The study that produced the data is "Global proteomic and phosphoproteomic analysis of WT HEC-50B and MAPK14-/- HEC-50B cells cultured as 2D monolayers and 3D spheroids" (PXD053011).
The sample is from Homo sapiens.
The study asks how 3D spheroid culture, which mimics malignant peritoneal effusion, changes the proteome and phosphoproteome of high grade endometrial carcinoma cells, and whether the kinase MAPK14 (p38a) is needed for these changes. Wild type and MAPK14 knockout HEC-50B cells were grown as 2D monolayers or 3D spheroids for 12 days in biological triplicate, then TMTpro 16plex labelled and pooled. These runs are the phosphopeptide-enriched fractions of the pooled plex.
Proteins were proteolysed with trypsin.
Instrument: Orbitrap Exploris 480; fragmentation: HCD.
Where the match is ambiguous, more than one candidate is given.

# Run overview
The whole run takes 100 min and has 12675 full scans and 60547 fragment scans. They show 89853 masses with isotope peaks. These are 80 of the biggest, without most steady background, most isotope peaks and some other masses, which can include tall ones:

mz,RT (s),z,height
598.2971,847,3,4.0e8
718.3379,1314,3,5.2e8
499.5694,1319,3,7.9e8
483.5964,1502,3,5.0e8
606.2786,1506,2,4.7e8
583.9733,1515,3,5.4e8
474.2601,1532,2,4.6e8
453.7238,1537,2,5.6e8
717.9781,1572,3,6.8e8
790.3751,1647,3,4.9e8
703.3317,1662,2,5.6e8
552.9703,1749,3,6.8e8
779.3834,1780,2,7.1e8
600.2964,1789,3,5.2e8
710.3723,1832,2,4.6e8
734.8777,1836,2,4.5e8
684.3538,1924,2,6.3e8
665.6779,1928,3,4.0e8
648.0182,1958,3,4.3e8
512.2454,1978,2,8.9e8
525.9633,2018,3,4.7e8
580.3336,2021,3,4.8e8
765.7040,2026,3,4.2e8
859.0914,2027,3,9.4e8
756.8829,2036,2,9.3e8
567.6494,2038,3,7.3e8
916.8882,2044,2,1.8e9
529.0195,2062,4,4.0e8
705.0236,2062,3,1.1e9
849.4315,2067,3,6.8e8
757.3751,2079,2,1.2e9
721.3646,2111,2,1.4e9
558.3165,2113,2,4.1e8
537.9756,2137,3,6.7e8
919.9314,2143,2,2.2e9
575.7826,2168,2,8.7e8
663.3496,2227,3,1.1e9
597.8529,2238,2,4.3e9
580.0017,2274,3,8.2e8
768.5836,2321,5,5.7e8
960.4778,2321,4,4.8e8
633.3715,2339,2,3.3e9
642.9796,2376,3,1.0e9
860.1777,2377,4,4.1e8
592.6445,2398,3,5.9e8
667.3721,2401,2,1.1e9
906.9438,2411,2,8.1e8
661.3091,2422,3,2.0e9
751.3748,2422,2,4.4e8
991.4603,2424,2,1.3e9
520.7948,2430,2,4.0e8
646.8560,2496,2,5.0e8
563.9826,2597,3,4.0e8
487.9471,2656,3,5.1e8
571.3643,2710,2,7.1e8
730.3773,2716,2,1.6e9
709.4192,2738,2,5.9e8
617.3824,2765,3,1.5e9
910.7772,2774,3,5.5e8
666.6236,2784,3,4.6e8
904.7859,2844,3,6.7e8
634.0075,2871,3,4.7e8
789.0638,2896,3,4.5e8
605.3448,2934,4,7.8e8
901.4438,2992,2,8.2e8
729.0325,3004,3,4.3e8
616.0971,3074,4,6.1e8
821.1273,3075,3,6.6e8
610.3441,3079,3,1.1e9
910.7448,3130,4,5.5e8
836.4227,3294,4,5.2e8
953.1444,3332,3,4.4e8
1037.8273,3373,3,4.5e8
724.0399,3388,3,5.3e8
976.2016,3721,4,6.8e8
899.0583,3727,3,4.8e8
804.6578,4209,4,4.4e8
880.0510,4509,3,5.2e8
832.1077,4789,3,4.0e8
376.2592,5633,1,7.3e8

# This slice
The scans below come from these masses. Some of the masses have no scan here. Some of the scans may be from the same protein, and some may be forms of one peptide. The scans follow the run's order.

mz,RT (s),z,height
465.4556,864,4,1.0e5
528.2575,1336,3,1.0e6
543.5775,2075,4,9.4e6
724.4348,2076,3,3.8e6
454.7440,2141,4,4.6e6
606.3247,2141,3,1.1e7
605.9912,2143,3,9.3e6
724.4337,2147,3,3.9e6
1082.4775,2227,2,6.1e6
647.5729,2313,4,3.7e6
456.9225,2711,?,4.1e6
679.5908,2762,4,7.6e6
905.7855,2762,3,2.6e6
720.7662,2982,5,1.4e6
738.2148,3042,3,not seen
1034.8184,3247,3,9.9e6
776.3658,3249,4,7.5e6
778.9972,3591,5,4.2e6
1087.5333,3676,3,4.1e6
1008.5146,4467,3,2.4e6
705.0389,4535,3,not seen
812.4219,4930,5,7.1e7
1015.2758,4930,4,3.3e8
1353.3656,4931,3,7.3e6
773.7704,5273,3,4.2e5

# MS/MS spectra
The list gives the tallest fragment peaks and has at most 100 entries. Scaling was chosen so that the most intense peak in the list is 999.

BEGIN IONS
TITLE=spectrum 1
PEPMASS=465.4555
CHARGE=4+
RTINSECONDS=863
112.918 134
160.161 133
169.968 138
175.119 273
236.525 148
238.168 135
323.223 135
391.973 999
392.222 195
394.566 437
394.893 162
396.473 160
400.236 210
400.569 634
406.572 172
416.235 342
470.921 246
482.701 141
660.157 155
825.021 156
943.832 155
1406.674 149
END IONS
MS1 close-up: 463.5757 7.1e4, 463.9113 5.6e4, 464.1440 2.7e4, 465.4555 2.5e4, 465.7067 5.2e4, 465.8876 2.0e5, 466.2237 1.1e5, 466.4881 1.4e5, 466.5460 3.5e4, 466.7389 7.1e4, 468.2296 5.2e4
Annotated peaks: none made
Call: none found

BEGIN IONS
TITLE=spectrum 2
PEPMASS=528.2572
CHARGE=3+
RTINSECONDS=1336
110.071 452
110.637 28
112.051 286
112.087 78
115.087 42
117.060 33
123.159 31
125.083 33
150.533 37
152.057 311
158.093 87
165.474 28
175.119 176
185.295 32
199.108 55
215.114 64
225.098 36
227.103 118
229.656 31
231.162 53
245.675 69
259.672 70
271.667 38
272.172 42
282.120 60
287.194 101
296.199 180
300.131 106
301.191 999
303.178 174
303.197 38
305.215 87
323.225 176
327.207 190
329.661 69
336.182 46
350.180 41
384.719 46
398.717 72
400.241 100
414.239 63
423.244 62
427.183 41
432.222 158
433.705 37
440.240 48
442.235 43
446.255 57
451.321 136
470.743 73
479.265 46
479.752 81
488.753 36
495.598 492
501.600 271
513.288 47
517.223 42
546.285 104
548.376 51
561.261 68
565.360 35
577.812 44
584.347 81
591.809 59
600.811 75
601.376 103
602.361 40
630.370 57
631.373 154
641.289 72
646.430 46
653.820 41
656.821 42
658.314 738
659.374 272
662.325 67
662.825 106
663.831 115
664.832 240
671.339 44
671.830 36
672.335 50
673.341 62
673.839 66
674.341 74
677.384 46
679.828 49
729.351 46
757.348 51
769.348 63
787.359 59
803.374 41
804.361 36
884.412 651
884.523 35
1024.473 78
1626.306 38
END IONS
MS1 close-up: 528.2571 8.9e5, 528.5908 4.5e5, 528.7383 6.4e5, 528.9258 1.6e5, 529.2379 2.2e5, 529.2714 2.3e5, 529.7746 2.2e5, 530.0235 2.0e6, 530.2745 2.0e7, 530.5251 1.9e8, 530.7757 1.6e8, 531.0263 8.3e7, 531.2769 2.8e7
Annotated peaks:
m/z 175.119: y1 +R
m/z 303.178: y3 +AG
m/z 432.222: y4 +E
m/z 561.261: y5 +E
m/z 658.314: y6 +P
m/z 329.661: y6 2+
m/z 787.359: y7 +E
m/z 884.412: y8 +P
m/z 231.162: b1 2+ +[TMTpro]-R
m/z 259.672: b2 2+ +G
m/z 350.180: b3 2+ +T[Phospho]
m/z 158.093: y1-NH3
m/z 215.114: y2-NH3
m/z 641.289: y6-NH3
m/z 769.348: y7-H2O
m/z 433.705: y8-H2O 2+
m/z 1024.473: y10-H3PO4
m/z 601.376: b3-H3PO4
m/z 301.191: b3-H3PO4 2+
m/z 414.239: b5-H3PO4 2+
m/z 591.809: b8-H3PO4 2+
m/z 495.598: parent-H3PO4 3+
m/z 199.108: internal-PE-CO
m/z 227.103: internal-PE
m/z 427.183: internal-PEEA
m/z 112.087: immonium R-NH3
m/z 305.215: intact tag
Call: [TMTpro]-RGT[Phospho]PEPEEAGR
Certainty: firm
Competing matches: nothing close

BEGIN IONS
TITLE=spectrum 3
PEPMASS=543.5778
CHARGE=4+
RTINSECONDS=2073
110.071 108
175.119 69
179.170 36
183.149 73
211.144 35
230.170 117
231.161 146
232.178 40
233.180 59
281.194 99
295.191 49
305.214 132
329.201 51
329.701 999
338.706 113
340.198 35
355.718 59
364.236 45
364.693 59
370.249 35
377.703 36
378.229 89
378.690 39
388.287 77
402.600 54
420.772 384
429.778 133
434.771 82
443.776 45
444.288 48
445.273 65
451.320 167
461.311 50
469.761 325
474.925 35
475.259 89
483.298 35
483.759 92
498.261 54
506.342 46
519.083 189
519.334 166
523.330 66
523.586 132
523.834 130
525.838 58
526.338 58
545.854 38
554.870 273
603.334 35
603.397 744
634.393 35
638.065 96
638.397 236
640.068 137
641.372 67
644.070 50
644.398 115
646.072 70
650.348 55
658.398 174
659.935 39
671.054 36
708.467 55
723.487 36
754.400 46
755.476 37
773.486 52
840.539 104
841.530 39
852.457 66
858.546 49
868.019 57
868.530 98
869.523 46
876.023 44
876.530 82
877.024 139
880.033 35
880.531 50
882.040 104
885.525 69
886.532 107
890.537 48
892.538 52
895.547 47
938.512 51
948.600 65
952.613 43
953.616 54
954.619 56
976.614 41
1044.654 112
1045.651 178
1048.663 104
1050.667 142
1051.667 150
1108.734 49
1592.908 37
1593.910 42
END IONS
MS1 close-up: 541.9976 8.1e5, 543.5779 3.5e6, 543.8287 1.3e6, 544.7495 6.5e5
Annotated peaks:
m/z 451.320: y1 +K[TMTpro]
m/z 506.342: y3 2+ +QK[TMTpro]
m/z 1108.734: y4 +P
m/z 554.870: y4 2+
m/z 370.249: y4 3+
m/z 603.397: y5 2+ +P
m/z 402.600: y5 3+
m/z 659.935: y6 2+ +L
m/z 708.467: y7 2+ +P
m/z 461.311: b1 +[TMTpro]-R
m/z 231.161: b1 2+
m/z 295.191: b2 2+ +Q
m/z 378.690: b3 2+ +S[Phospho]
m/z 483.759: b5 2+ +PL
m/z 658.398: b3-H3PO4
m/z 329.701: b3-H3PO4 2+
m/z 378.229: b4-H3PO4 2+
m/z 868.530: b5-H3PO4
m/z 434.771: b5-H3PO4 2+
m/z 483.298: b6-H3PO4 2+
m/z 519.083: parent-H3PO4 4+
m/z 755.476: internal-PPQK[TMTpro]
m/z 305.214: intact tag
m/z 519.334: parent-H3PO4 4+ isotope
Call: [TMTpro]-RQS[Phospho]PLPPQK[TMTpro]K[TMTpro]
Certainty: firm
Competing matches: nothing close

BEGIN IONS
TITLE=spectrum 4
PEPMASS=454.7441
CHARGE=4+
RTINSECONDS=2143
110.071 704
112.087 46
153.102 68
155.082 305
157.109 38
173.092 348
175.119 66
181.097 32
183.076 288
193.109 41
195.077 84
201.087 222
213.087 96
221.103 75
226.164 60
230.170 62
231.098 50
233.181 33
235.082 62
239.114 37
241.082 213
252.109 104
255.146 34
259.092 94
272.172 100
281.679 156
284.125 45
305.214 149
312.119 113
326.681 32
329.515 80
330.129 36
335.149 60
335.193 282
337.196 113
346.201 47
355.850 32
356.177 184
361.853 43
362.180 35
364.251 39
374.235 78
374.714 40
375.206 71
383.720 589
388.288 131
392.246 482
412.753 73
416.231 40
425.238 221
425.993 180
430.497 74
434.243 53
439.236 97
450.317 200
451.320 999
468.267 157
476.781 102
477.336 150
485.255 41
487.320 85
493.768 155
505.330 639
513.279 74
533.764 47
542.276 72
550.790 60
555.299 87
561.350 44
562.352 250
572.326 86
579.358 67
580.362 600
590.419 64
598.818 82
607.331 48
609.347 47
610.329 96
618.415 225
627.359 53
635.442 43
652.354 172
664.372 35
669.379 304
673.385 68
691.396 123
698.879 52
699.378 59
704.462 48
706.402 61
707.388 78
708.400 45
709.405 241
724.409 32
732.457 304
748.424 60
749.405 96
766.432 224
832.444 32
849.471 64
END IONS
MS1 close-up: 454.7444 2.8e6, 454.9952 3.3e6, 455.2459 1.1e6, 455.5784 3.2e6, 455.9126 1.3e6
Annotated peaks:
m/z 175.119: y1 +R
m/z 272.172: y2 +P
m/z 572.326: y5 +SGR
m/z 669.379: y6 +P
m/z 335.193: y6 2+
m/z 766.432: y7 +P
m/z 383.720: y7 2+
m/z 392.246: b1 +[TMTpro]-S
m/z 505.330: b2 +L
m/z 618.415: b3 +L
m/z 732.457: b4 +N
m/z 157.109: y1-H2O
m/z 255.146: y2-NH3
m/z 468.267: y4-NH3
m/z 555.299: y5-NH3
m/z 652.354: y6-NH3
m/z 326.681: y6-NH3 2+
m/z 748.424: y7-H2O
m/z 749.405: y7-NH3
m/z 374.714: y7-H2O 2+
m/z 375.206: y7-NH3 2+
m/z 849.471: y8-H3PO4
m/z 425.238: y8-H3PO4 2+
m/z 493.768: y9-H3PO4 2+
m/z 550.790: y10-H3PO4 2+
m/z 607.331: y11-H3PO4 2+
m/z 487.320: b2-H2O
m/z 476.781: b6-H3PO4 2+
m/z 364.251: a1
m/z 477.336: a2
m/z 590.419: a3
m/z 704.462: a4
m/z 252.109: internal-NH
m/z 110.071: immonium H
m/z 112.087: immonium R-NH3
m/z 305.214: intact tag
Call: [TMTpro]-SLLNHT[Phospho]PPSGRPR
Certainty: firm
Competing matches: nothing close

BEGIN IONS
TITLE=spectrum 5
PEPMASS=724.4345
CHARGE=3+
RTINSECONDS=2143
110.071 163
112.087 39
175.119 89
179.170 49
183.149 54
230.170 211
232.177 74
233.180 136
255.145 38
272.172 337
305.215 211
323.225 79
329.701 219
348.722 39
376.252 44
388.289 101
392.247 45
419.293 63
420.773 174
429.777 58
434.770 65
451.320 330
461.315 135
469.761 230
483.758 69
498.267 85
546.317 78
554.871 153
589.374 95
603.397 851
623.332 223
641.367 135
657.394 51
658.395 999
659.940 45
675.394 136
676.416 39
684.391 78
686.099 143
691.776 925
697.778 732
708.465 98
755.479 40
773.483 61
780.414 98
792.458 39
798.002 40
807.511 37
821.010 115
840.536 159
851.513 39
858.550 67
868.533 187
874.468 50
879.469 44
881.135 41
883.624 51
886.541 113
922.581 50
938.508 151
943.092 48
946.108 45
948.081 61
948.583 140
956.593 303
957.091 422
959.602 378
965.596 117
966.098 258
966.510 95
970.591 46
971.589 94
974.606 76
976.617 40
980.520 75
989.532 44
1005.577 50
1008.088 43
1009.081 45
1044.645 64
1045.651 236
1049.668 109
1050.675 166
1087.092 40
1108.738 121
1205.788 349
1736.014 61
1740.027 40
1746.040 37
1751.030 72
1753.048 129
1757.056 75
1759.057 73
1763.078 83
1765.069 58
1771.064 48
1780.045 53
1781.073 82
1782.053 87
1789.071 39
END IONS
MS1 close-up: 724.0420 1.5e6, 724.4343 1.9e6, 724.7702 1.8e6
The same neutral mass as scan 3, in a different charge state. Shared peaks include that scan's b1, b5 2+, y1, y4, y4 2+, y5 2+, y6 2+ and y7 2+.
Annotated peaks:
m/z 451.320: y1 +K[TMTpro]
m/z 883.624: y2 +K[TMTpro]
m/z 1108.738: y4 +PQ
m/z 554.871: y4 2+
m/z 1205.788: y5 +P
m/z 603.397: y5 2+
m/z 659.940: y6 2+ +L
m/z 708.465: y7 2+ +P
m/z 461.315: b1 +[TMTpro]-R
m/z 589.374: b2 +Q
m/z 966.510: b5 +S[Phospho]PL
m/z 483.758: b5 2+
m/z 658.395: b3-H3PO4
m/z 329.701: b3-H3PO4 2+
m/z 868.533: b5-H3PO4
m/z 434.770: b5-H3PO4 2+
m/z 691.776: parent-H3PO4 3+
m/z 755.479: internal-PPQK[TMTpro]
m/z 112.087: immonium R-NH3
m/z 305.215: intact tag
Call: [TMTpro]-RQS[Phospho]PLPPQK[TMTpro]K[TMTpro]
Certainty: firm
Competing matches: nothing close

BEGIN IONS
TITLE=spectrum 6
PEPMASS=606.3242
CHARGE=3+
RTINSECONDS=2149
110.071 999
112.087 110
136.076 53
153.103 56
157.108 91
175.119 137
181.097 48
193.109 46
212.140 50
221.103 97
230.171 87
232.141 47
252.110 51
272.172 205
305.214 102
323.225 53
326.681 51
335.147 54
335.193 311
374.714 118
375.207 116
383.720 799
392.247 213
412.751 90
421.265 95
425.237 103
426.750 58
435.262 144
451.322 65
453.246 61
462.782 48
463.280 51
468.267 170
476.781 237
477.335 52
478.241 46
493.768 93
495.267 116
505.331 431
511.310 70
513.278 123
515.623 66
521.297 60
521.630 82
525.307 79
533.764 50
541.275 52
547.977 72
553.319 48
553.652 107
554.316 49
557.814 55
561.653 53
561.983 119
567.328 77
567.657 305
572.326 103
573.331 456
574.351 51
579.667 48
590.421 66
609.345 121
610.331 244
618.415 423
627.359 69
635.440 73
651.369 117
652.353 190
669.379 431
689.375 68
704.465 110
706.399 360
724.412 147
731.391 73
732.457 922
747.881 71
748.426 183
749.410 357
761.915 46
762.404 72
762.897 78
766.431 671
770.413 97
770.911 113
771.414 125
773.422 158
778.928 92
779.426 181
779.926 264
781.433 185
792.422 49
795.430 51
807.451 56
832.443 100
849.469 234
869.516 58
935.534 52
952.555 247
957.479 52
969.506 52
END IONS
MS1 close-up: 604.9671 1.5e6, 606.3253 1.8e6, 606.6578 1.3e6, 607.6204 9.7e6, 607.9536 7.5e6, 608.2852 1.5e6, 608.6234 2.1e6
Annotated peaks:
m/z 175.119: y1 +R
m/z 272.172: y2 +P
m/z 572.326: y5 +SGR
m/z 669.379: y6 +P
m/z 335.193: y6 2+
m/z 766.431: y7 +P
m/z 383.720: y7 2+
m/z 392.247: b1 +[TMTpro]-S
m/z 505.331: b2 +L
m/z 618.415: b3 +L
m/z 732.457: b4 +N
m/z 869.516: b5 +H
m/z 435.262: b5 2+
m/z 157.108: y1-H2O
m/z 468.267: y4-NH3
m/z 554.316: y5-H2O
m/z 651.369: y6-H2O
m/z 652.353: y6-NH3
m/z 326.681: y6-NH3 2+
m/z 748.426: y7-H2O
m/z 749.410: y7-NH3
m/z 374.714: y7-H2O 2+
m/z 375.207: y7-NH3 2+
m/z 849.469: y8-H3PO4
m/z 425.237: y8-H3PO4 2+
m/z 493.768: y9-H3PO4 2+
m/z 426.750: b5-NH3 2+
m/z 952.555: b6-H3PO4
m/z 476.781: b6-H3PO4 2+
m/z 525.307: b7-H3PO4 2+
m/z 477.335: a2
m/z 590.421: a3
m/z 704.465: a4
m/z 573.331: parent-H3PO4 3+
m/z 252.110: internal-NH
m/z 495.267: internal-PPSGR
m/z 110.071: immonium H
m/z 112.087: immonium R-NH3
m/z 305.214: intact tag
Call: [TMTpro]-SLLNHT[Phospho]PPSGRPR isolated at M+1
Certainty: firm
Competing matches: nothing close

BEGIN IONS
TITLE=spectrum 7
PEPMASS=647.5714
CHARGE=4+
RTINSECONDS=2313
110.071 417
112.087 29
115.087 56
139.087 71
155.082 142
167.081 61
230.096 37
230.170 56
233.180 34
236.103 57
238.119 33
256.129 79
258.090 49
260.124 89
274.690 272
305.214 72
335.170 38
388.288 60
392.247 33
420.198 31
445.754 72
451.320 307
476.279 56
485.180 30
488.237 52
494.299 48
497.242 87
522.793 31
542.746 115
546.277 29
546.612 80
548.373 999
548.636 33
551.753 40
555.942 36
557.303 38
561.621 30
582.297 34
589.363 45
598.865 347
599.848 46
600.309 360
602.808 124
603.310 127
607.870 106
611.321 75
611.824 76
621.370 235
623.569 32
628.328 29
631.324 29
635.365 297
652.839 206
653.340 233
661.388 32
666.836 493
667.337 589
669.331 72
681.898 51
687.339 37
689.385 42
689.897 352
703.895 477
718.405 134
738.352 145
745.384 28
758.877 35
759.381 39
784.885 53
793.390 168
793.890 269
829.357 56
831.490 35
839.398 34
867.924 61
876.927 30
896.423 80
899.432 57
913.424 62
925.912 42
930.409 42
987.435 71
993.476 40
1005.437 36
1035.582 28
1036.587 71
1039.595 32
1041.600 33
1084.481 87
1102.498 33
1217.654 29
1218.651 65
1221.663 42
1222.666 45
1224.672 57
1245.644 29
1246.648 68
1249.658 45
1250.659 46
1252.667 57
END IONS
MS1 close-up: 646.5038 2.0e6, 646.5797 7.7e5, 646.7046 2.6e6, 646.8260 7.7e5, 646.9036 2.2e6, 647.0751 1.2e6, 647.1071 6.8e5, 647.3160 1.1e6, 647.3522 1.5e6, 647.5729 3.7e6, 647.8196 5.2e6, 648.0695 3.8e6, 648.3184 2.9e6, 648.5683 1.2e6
Annotated peaks:
m/z 451.320: y1 +K[TMTpro]
m/z 548.373: y2 +P
m/z 274.690: y2 2+
m/z 392.247: b1 +[TMTpro]-S
m/z 445.754: b6 2+
m/z 522.793: b8 2+ +PG
m/z 602.808: b9 2+ +C[Carbamidomethyl]
m/z 666.836: b10 2+ +Q
m/z 758.877: b12 2+ +PS
m/z 793.390: b13-H3PO4 2+
m/z 112.087: immonium R-NH3
m/z 305.214: intact tag
m/z 603.310: b9 2+ isotope
m/z 667.337: b10 2+ isotope
m/z 759.381: b12 2+ isotope
m/z 793.890: b13-H3PO4 2+ isotope
Call: [TMTpro]-STSGPRPGC[Carbamidomethyl]QPSS[Phospho]PC[Carbamidomethyl]VPK[TMTpro]
Certainty: good
Competing matches: [TMTpro]-STSGPRPGC[Carbamidomethyl]QPS[Phospho]SPC[Carbamidomethyl]VPK[TMTpro] (speculative)

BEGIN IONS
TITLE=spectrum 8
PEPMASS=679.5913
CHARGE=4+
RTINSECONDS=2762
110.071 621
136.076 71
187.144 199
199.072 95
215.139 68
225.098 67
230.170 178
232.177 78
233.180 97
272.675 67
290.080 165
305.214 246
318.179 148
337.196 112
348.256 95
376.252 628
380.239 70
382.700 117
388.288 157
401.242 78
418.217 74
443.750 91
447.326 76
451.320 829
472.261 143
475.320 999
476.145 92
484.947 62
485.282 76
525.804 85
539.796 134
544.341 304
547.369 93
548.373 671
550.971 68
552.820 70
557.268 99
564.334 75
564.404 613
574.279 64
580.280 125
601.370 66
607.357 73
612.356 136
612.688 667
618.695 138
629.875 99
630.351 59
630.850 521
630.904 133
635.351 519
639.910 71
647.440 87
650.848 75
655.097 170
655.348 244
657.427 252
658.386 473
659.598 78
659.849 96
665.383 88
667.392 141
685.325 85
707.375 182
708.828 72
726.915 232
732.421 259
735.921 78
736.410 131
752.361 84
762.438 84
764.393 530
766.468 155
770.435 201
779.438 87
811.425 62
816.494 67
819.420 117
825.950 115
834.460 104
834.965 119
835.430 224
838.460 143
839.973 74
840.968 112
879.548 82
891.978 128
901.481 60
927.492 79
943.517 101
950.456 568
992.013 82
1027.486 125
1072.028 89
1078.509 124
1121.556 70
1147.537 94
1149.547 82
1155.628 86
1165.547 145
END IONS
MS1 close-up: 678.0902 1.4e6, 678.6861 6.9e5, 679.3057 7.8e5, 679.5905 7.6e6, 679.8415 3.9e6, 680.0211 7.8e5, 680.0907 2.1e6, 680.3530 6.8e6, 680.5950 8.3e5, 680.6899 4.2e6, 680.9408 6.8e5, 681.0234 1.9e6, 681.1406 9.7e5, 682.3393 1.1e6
Annotated peaks:
m/z 451.320: y1 +K[TMTpro]
m/z 564.404: y2 +I
m/z 766.468: y4 +SD
m/z 879.548: y5 +L
m/z 707.375: y10 2+
m/z 819.420: y12 2+ +SH
m/z 376.252: b1 +[TMTpro]-A
m/z 475.320: b2 +V
m/z 635.351: b3 +C[Carbamidomethyl]
m/z 764.393: b4 +E
m/z 835.430: b5 +A
m/z 950.456: b6 +D
m/z 1078.509: b7 +Q
m/z 1165.547: b8 +S
m/z 708.828: b11 2+ +HGG
m/z 557.268: b13 3+ +PR
m/z 601.370: y8-H3PO4 2+
m/z 629.875: y9-H3PO4 2+
m/z 658.386: y10-H3PO4 2+
m/z 726.915: y11-H3PO4 2+
m/z 770.435: y12-H3PO4 2+
m/z 834.460: y13-H3PO4 2+
m/z 891.978: y14-H3PO4 2+
m/z 927.492: y15-H3PO4 2+
m/z 992.013: y16-H3PO4 2+
m/z 1072.028: y17-H3PO4 2+
m/z 1121.556: y18-H3PO4 2+
m/z 1147.537: b8-H2O
m/z 1027.486: b17-H3PO4 2+
m/z 348.256: a1
m/z 447.326: a2
m/z 607.357: a3
m/z 655.097: parent-H3PO4 4+
m/z 225.098: internal-SH
m/z 290.080: internal-C[Carbamidomethyl]E
m/z 476.145: internal-C[Carbamidomethyl]EAD
m/z 110.071: immonium H
m/z 305.214: intact tag
m/z 655.348: parent-H3PO4 4+ isotope
m/z 834.965: y13-H3PO4 2+ isotope
Call: [TMTpro]-AVC[Carbamidomethyl]EADQSHGGPRS[Phospho]LSDIK[TMTpro]
Certainty: firm
Competing matches: nothing close

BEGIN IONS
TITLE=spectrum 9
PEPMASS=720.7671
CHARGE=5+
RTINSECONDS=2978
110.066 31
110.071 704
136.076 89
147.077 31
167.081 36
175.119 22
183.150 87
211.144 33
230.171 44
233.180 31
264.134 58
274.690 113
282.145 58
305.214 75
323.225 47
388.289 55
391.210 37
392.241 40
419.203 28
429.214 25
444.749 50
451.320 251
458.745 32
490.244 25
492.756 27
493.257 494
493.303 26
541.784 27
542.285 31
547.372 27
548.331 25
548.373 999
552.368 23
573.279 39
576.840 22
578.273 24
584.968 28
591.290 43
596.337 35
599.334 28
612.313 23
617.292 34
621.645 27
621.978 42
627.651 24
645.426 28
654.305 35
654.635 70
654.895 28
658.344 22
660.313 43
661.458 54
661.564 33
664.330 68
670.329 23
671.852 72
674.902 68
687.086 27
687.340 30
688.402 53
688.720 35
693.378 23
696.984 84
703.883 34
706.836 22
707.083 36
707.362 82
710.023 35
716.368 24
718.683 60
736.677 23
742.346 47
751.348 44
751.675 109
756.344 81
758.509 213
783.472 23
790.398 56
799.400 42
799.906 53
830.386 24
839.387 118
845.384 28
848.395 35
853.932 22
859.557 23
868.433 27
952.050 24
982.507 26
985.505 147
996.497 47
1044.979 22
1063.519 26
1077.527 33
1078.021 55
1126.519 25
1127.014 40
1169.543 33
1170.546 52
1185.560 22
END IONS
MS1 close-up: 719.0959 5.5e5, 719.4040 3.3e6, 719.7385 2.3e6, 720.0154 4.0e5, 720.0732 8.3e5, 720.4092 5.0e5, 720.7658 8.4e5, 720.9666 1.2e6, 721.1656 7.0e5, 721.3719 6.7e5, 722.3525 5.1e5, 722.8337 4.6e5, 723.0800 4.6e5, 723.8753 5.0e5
Annotated peaks:
m/z 451.320: y1 +K[TMTpro]
m/z 548.373: y2 +P
m/z 274.690: y2 2+
m/z 661.458: y3 +L
m/z 758.509: y4 +P
m/z 859.557: y5 +T
m/z 674.902: y10 2+
m/z 458.745: b4 2+
m/z 756.344: b9 2+
m/z 848.395: b11 2+ +PS
m/z 654.305: b13 3+ +HQ
m/z 1044.979: b14 2+ +Q
m/z 696.984: b14 3+
m/z 1126.519: b15 2+ +Y
m/z 751.348: b15 3+
m/z 985.505: b5-H3PO4
m/z 493.257: b5-H3PO4 2+
m/z 541.784: b6-H3PO4 2+
m/z 707.362: b9-H3PO4 2+
m/z 799.400: b11-H3PO4 2+
m/z 839.387: b11-H2O 2+
m/z 1077.527: b15-H3PO4 2+
m/z 183.150: internal-PL-CO
m/z 211.144: internal-PL
m/z 264.134: internal-PPS-H2O
m/z 282.145: internal-PPS
m/z 419.203: internal-PPSH
m/z 429.214: internal-PPYA
m/z 490.244: internal-PPSHA
m/z 578.273: internal-PSHQQ
m/z 591.290: internal-PPSHAT
m/z 110.071: immonium H
m/z 136.076: immonium Y
m/z 305.214: intact tag
m/z 542.285: b6-H3PO4 2+ isotope
m/z 654.635: b13 3+ isotope
m/z 799.906: b11-H3PO4 2+ isotope
m/z 1078.021: b15-H3PO4 2+ isotope
m/z 1127.014: b15 2+ isotope
Call: [TMTpro]-YREYS[Phospho]PPYAPSHQQYPPSHATPLPK[TMTpro]
Certainty: firm
Competing matches: nothing close

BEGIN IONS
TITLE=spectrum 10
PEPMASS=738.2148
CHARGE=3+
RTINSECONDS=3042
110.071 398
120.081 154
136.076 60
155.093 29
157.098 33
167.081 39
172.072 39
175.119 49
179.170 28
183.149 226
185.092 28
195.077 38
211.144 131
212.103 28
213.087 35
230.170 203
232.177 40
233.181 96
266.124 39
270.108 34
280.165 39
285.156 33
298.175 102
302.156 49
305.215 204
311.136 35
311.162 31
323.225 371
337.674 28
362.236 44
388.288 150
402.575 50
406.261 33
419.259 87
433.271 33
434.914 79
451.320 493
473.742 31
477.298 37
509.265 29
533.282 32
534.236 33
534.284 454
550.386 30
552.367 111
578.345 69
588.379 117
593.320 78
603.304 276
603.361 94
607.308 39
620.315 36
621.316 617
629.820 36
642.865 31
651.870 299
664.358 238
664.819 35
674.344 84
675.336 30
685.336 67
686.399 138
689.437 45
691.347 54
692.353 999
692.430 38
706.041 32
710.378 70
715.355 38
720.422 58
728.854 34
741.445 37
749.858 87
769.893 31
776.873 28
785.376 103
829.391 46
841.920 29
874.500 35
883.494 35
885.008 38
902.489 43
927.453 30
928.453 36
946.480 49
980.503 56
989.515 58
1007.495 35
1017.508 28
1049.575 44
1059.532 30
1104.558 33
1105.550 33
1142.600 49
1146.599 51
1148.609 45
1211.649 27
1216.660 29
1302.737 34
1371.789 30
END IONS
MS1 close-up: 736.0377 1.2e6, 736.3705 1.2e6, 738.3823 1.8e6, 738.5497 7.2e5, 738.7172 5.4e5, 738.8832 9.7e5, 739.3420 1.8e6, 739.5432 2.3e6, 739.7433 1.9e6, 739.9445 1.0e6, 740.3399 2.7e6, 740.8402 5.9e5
Annotated peaks: none made
Call: no reliable match

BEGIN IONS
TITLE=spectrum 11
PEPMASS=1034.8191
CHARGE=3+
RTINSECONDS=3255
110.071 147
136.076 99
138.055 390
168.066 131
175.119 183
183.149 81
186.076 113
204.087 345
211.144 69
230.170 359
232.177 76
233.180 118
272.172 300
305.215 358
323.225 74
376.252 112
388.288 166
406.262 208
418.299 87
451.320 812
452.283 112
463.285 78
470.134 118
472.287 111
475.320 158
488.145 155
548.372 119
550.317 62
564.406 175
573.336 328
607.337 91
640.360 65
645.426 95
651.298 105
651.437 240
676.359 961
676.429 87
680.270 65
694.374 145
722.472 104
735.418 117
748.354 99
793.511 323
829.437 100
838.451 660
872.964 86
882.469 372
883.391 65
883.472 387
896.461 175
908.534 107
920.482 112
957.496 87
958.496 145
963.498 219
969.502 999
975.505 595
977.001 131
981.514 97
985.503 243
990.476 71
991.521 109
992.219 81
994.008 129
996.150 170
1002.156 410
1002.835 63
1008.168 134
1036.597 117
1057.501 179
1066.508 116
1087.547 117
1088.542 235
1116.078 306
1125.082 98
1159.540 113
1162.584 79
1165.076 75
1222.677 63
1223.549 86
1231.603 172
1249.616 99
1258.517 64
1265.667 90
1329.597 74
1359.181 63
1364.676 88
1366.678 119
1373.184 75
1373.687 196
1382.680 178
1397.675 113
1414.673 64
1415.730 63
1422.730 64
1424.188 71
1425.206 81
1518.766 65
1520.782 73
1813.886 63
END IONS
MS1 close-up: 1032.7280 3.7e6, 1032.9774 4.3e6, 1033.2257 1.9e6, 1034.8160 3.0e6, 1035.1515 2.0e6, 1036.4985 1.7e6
Annotated peaks:
m/z 451.320: y1 +K[TMTpro]
m/z 564.406: y2 +L
m/z 651.437: y3 +S
m/z 722.472: y4 +A
m/z 793.511: y5 +A
m/z 908.534: y6 +D
m/z 1036.597: y7 +Q
m/z 676.359: y10 2+ +EGE
m/z 838.451: y13 2+ +PAR
m/z 406.262: b1 +[TMTpro]-T
m/z 463.285: b2 +G
m/z 550.317: b3 +S
m/z 607.337: b4 +G
m/z 829.437: y13-H2O 2+
m/z 872.964: y14-H3PO4 2+
m/z 958.496: y16-H3PO4 2+
m/z 994.008: y17-H3PO4 2+
m/z 1116.078: y19-H3PO4 2+
m/z 920.482: b7-H3PO4
m/z 991.521: b8-H3PO4
m/z 1162.584: b10-H3PO4
m/z 1002.156: parent-H3PO4 3+
m/z 305.215: intact tag
Call: [TMTpro]-TGSGS[Phospho]PFAGNS[Phospho]PAREGEQDAASLK[TMTpro]
Certainty: firm
Competing matches: nothing close

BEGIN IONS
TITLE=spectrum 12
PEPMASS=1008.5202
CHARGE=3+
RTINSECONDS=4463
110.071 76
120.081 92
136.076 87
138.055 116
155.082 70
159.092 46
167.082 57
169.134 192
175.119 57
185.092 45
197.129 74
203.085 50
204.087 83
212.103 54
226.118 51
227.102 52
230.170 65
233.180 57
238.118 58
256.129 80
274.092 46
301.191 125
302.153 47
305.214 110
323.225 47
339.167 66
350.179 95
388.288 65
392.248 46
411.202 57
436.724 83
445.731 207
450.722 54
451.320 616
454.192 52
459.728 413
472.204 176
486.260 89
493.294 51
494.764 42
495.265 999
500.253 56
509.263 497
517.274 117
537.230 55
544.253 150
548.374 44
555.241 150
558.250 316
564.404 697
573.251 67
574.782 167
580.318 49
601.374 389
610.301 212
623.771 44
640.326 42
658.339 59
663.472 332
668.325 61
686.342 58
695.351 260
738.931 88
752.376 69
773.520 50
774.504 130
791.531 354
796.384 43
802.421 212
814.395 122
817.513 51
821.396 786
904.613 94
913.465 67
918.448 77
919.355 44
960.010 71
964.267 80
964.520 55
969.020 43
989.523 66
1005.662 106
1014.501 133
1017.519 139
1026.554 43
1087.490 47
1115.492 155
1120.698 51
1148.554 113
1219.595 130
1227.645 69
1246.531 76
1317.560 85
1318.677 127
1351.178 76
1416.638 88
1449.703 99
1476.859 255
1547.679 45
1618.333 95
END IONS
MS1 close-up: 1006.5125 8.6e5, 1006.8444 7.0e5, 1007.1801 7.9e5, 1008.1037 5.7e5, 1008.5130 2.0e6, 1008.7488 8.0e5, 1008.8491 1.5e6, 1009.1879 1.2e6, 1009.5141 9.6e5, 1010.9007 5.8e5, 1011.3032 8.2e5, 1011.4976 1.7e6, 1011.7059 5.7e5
Annotated peaks:
m/z 451.320: y1 +K[TMTpro]
m/z 564.404: y2 +L
m/z 663.472: y3 +V
m/z 791.531: y4 +Q
m/z 904.613: y5 +I
m/z 1005.662: y6 +T
m/z 1120.698: y7 +D
m/z 1476.859: y11
m/z 738.931: y11 2+
m/z 392.248: b1 +[TMTpro]-S
m/z 493.294: b2 +T
m/z 695.351: b4 +SD
m/z 752.376: b5 +G
m/z 1115.492: b8 +S[Phospho]PV
m/z 1246.531: b9 +M
m/z 1317.560: b10 +A
m/z 1416.638: b11 +V
m/z 1547.679: b12 +M
m/z 773.520: y4-H2O
m/z 774.504: y4-NH3
m/z 821.396: b6-H3PO4
m/z 918.448: b7-H3PO4
m/z 1017.519: b8-H3PO4
m/z 1148.554: b9-H3PO4
m/z 1219.595: b10-H3PO4
m/z 1449.703: b12-H3PO4
m/z 238.118: internal-PGT-H2O
m/z 256.129: internal-PGT
m/z 302.153: internal-VMA
m/z 472.204: internal-PGTTD
m/z 573.251: internal-PGTTDT
m/z 305.214: intact tag
Call: [TMTpro]-STSDGS[Phospho]PVMAVMPGTTDTIQVLK[TMTpro]
Certainty: firm
Competing matches: nothing close

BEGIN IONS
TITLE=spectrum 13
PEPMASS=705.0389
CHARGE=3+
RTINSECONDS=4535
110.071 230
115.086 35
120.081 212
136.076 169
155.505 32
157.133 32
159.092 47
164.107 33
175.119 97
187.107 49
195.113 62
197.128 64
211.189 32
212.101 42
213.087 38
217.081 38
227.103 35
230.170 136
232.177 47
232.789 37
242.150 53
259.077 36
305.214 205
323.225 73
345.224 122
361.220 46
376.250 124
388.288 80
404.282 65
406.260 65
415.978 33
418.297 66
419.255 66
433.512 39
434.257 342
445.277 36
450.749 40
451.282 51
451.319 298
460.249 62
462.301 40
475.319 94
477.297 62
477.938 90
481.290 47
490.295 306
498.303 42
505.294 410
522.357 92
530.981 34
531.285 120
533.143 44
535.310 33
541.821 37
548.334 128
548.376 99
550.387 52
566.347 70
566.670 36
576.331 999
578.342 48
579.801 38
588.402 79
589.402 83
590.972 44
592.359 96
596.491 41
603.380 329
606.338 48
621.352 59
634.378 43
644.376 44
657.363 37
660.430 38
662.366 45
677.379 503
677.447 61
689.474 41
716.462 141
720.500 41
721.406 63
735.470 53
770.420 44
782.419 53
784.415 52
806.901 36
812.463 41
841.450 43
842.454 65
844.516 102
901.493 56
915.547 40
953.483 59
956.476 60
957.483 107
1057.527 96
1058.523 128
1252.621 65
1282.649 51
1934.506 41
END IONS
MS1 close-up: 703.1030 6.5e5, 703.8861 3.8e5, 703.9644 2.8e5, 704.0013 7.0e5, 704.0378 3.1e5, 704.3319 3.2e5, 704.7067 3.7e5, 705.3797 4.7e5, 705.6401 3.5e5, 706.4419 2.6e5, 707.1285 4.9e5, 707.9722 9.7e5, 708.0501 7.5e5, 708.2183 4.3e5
Annotated peaks:
m/z 175.119: y1 +R
m/z 345.224: y3 +VA
m/z 460.249: y4 +D
m/z 531.285: y5 +A
m/z 644.376: y6 +I
m/z 419.255: b1 +[TMTpro]-N
m/z 490.295: b2 +A
m/z 603.380: b3 +L
m/z 716.462: b4 +L
m/z 844.516: b5 +Q
m/z 841.450: y8-H3PO4
m/z 956.476: y9-H3PO4
m/z 1057.527: y10-H3PO4
m/z 462.301: a2
m/z 305.214: intact tag
m/z 842.454: y8-H3PO4 isotope
m/z 957.483: y9-H3PO4 isotope
m/z 1058.523: y10-H3PO4 isotope
Call: [TMTpro]-NALLQLTDS[Phospho]QIADVAR isolated at M+1
Certainty: good
Competing matches: [TMTpro]-NALLQLT[Phospho]DSQIADVAR isolated at M+1 (speculative)

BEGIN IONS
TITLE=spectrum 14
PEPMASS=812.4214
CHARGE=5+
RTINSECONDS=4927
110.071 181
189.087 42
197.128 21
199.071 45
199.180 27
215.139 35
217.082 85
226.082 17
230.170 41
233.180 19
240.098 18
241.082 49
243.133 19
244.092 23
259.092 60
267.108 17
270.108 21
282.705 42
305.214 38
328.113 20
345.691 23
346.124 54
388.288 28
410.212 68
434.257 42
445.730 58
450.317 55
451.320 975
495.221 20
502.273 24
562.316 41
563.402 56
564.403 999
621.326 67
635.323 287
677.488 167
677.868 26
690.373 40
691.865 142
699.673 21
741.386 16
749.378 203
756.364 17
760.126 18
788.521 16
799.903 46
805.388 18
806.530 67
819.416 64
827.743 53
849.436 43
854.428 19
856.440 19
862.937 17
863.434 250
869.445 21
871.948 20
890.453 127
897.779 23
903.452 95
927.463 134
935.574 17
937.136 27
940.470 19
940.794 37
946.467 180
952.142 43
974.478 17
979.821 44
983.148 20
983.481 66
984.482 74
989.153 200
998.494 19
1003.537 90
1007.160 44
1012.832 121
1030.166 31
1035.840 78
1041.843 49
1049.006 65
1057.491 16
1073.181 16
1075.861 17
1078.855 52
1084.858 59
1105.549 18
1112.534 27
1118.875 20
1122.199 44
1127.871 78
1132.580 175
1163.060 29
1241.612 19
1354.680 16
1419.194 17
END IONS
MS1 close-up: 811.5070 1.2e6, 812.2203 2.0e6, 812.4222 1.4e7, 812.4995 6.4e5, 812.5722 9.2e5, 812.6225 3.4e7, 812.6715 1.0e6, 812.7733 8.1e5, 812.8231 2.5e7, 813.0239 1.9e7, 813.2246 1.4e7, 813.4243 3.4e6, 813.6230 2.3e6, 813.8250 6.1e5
Annotated peaks:
m/z 451.320: y1 +K[TMTpro]
m/z 564.403: y2 +L
m/z 282.705: y2 2+
m/z 677.488: y3 +I
m/z 806.530: y4 +E
m/z 935.574: y5 +E
m/z 434.257: b1 +[TMTpro]-E
m/z 562.316: b2 +Q
m/z 690.373: b3 +Q
m/z 819.416: b4 +E
m/z 890.453: b5 +A
m/z 1003.537: b6 +I
m/z 1132.580: b7 +E
m/z 635.323: b8 2+ +H
m/z 691.865: b9 2+ +I
m/z 749.378: b10 2+ +D
m/z 863.434: b12 2+ +EV
m/z 927.463: b13 2+ +Q
m/z 984.482: b14 2+ +N
m/z 1049.006: b15 2+ +E
m/z 1105.549: b16 2+ +I
m/z 1163.060: b17 2+ +D
m/z 827.743: b18 3+ +R
m/z 1354.680: b20 2+ +LN
m/z 903.452: b20 3+
m/z 1419.194: b21 2+ +E
m/z 946.467: b21 3+
m/z 989.153: b22 3+ +Q
m/z 1012.832: b23 3+ +A
m/z 1041.843: b24 3+ +S
m/z 1084.858: b25 3+ +E
m/z 1127.871: b26 3+ +E
m/z 788.521: y4-H2O
m/z 805.388: b11-NH3 2+
m/z 854.428: b12-H2O 2+
m/z 189.087: internal-SE-CO
m/z 199.071: internal-SE-H2O
m/z 215.139: internal-IE-CO
m/z 217.082: internal-SE
m/z 226.082: internal-NE-H2O
m/z 241.082: internal-EE-H2O
m/z 243.133: internal-IE
m/z 244.092: internal-NE
m/z 259.092: internal-EE
m/z 267.108: internal-EH
m/z 328.113: internal-SEE-H2O
m/z 346.124: internal-SEE
m/z 495.221: internal-EHID
m/z 110.071: immonium H
m/z 305.214: intact tag
Call: [TMTpro]-EQQEAIEHIDEVQNEIDRLNEQASEEILK[TMTpro]
Certainty: firm
Competing matches: nothing close

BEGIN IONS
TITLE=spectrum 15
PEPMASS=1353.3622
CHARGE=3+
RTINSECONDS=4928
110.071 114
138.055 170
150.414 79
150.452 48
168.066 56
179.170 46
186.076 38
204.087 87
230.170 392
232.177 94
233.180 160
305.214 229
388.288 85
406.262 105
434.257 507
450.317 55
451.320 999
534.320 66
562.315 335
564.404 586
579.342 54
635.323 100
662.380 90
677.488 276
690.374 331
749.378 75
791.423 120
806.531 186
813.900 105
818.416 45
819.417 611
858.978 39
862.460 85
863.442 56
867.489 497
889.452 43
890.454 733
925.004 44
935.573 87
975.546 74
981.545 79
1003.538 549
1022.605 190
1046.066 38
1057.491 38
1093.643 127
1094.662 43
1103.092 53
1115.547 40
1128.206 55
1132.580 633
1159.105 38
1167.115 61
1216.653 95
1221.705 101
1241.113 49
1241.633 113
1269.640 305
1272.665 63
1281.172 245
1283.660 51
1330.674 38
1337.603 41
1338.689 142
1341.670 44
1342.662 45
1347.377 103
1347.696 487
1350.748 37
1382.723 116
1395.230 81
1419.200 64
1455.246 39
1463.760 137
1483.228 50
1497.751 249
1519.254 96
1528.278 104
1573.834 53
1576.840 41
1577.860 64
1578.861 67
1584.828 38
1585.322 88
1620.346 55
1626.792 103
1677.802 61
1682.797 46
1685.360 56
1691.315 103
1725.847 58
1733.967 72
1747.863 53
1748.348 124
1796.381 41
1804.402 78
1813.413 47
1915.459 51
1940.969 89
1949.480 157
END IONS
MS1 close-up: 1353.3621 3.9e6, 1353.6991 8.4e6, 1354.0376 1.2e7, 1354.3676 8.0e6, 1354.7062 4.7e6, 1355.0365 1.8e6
Same neutral mass as scan 14, at another charge and at about the same time. Recurring here: that scan's b10 2+, b12 2+, b21 2+, y1, y2, y3, y4 and y5.
Annotated peaks:
m/z 451.320: y1 +K[TMTpro]
m/z 564.404: y2 +L
m/z 677.488: y3 +I
m/z 806.531: y4 +E
m/z 935.573: y5 +E
m/z 1022.605: y6 +S
m/z 1093.643: y7 +A
m/z 1221.705: y8 +Q
m/z 1350.748: y9 +E
m/z 1577.860: y11 +LN
m/z 1733.967: y12 +R
m/z 867.489: y12 2+
m/z 925.004: y13 2+ +D
m/z 981.545: y14 2+ +I
m/z 1046.066: y15 2+ +E
m/z 1103.092: y16 2+ +N
m/z 1167.115: y17 2+ +Q
m/z 1216.653: y18 2+ +V
m/z 1281.172: y19 2+ +E
m/z 1338.689: y20 2+ +D
m/z 1395.230: y21 2+ +I
m/z 1463.760: y22 2+ +H
m/z 1528.278: y23 2+ +E
m/z 1584.828: y24 2+ +I
m/z 1620.346: y25 2+ +A
m/z 434.257: b1 +[TMTpro]-E
m/z 562.315: b2 +Q
m/z 690.374: b3 +Q
m/z 819.417: b4 +E
m/z 890.454: b5 +A
m/z 1003.538: b6 +I
m/z 1132.580: b7 +E
m/z 1269.640: b8 +H
m/z 635.323: b8 2+
m/z 1382.723: b9 +I
m/z 1497.751: b10 +D
m/z 749.378: b10 2+
m/z 1626.792: b11 +E
m/z 813.900: b11 2+
m/z 1725.847: b12 +V
m/z 863.442: b12 2+
m/z 1241.113: b18 2+
m/z 1419.200: b21 2+ +LNE
m/z 1483.228: b22 2+ +Q
m/z 1691.315: b26 2+
m/z 1804.402: b28 2+ +IL
m/z 858.978: y12-NH3 2+
m/z 1272.665: y19-NH3 2+
m/z 1455.246: y22-NH3 2+
m/z 1115.547: b7-NH3
m/z 1682.797: b26-NH3 2+
m/z 406.262: a1
m/z 534.320: a2
m/z 662.380: a3
m/z 791.423: a4
m/z 862.460: a5
m/z 975.546: a6
m/z 1347.696: parent-NH3 3+
m/z 110.071: immonium H
m/z 305.214: intact tag
m/z 1578.861: y11 isotope
m/z 1585.322: y24 2+ isotope
Call: [TMTpro]-EQQEAIEHIDEVQNEIDRLNEQASEEILK[TMTpro]
Certainty: firm
Competing matches: nothing close

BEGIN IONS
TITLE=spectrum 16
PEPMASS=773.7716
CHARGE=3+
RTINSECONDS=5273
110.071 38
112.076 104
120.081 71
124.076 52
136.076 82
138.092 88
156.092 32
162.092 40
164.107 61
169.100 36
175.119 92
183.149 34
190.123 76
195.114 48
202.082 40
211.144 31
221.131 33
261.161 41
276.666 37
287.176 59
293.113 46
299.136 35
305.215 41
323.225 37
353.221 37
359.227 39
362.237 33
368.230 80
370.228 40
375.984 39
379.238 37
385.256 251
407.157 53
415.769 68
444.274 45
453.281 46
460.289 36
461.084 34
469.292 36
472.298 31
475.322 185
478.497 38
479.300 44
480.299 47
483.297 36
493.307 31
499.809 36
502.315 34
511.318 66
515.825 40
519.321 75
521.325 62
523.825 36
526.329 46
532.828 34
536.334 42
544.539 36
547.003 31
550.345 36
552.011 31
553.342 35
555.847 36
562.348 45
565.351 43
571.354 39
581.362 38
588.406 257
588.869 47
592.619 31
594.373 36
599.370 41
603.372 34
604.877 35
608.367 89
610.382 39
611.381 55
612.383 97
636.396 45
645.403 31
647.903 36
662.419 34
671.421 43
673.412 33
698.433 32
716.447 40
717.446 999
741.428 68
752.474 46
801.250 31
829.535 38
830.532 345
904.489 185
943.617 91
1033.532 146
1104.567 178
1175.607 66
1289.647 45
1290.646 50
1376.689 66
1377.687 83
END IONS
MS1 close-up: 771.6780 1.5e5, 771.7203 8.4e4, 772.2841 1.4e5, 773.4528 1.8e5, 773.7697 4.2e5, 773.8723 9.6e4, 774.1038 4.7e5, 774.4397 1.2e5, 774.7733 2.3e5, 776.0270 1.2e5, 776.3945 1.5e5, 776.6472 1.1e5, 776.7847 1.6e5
Annotated peaks:
m/z 175.119: y1 +R
m/z 385.256: y3 +PI
m/z 612.383: y5 +NI
m/z 741.428: y6 +E
m/z 904.489: y7 +Y
m/z 1033.532: y8 +E
m/z 1104.567: y9 +A
m/z 1175.607: y10 +A
m/z 1289.647: y11 +N
m/z 1376.689: y12 +S
m/z 362.237: b1 +[TMTpro]-G
m/z 475.322: b2 +L
m/z 588.406: b3 +I
m/z 717.446: b4 +E
m/z 830.532: b5 +I
m/z 943.617: b6 +I
m/z 368.230: y3-NH3
m/z 183.149: internal-IP-CO
m/z 202.082: internal-SN
m/z 211.144: internal-IP
m/z 293.113: internal-EY
m/z 407.157: internal-YEN
m/z 136.076: immonium Y
m/z 305.215: intact tag
m/z 1290.646: y11 isotope
m/z 1377.687: y12 isotope
Call: [TMTpro]-GLIEIISNAAEYENIPIR
Certainty: firm
Competing matches: nothing close

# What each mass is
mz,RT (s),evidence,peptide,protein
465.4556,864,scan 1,unknown,-
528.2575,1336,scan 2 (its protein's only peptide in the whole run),[TMTpro]-RGT[Phospho]PEPEEAGR,ZBTB47 (rests on one peptide)
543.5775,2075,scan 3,[TMTpro]-RQS[Phospho]PLPPQK[TMTpro]K[TMTpro],SET
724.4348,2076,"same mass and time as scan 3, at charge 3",[TMTpro]-RQS[Phospho]PLPPQK[TMTpro]K[TMTpro],SET
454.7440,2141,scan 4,[TMTpro]-SLLNHT[Phospho]PPSGRPR,TLK1
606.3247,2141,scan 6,[TMTpro]-SLLNHT[Phospho]PPSGRPR isolated at M+1,TLK1
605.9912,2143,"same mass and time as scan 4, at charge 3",[TMTpro]-SLLNHT[Phospho]PPSGRPR,TLK1
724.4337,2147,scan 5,[TMTpro]-RQS[Phospho]PLPPQK[TMTpro]K[TMTpro],SET
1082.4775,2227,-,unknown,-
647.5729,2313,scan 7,[TMTpro]-STSGPRPGC[Carbamidomethyl]QPSS[Phospho]PC[Carbamidomethyl]VPK[TMTpro] (site uncertain),TRAFD1
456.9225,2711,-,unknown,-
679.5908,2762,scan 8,[TMTpro]-AVC[Carbamidomethyl]EADQSHGGPRS[Phospho]LSDIK[TMTpro],TRAFD1
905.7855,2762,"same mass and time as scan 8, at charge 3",[TMTpro]-AVC[Carbamidomethyl]EADQSHGGPRS[Phospho]LSDIK[TMTpro],TRAFD1
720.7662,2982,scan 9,[TMTpro]-YREYS[Phospho]PPYAPSHQQYPPSHATPLPK[TMTpro],ZC3H4
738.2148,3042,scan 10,unknown,-
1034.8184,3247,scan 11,[TMTpro]-TGSGS[Phospho]PFAGNS[Phospho]PAREGEQDAASLK[TMTpro],ZC3H4
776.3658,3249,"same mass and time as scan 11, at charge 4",[TMTpro]-TGSGS[Phospho]PFAGNS[Phospho]PAREGEQDAASLK[TMTpro],ZC3H4
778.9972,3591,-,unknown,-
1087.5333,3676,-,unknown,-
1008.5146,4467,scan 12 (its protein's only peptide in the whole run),[TMTpro]-STSDGS[Phospho]PVMAVMPGTTDTIQVLK[TMTpro],DICER1 (rests on one peptide)
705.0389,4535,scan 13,[TMTpro]-NALLQLTDS[Phospho]QIADVAR isolated at M+1 (site uncertain),SNRNP200
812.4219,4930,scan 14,[TMTpro]-EQQEAIEHIDEVQNEIDRLNEQASEEILK[TMTpro],SET
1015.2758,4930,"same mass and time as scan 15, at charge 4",[TMTpro]-EQQEAIEHIDEVQNEIDRLNEQASEEILK[TMTpro],SET
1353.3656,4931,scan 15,[TMTpro]-EQQEAIEHIDEVQNEIDRLNEQASEEILK[TMTpro],SET
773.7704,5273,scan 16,[TMTpro]-GLIEIISNAAEYENIPIR,SNRNP200

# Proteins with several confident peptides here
- Scans 3, 5, 14 and 15: 2 peptides of Protein SET (SET, Q01105). These scans cover residues 5-14 and 40-68 of its 290 residues.
- Scans 7 and 8: 2 peptides of TRAF-type zinc finger domain-containing protein 1 (TRAFD1, O14545). These scans cover residues 265-283 and 468-485 of its 582 residues.
- Scans 9 and 11: 2 peptides of Zinc finger CCCH domain-containing protein 4 (ZC3H4, Q9UPT8). These scans cover residues 155-179 and 1265-1288 of its 1303 residues.
- Scans 13 and 16: 2 peptides of U5 small nuclear ribonucleoprotein 200 kDa helicase (SNRNP200, O75643). These scans cover residues 1844-1861 and 1994-2009 of its 2136 residues.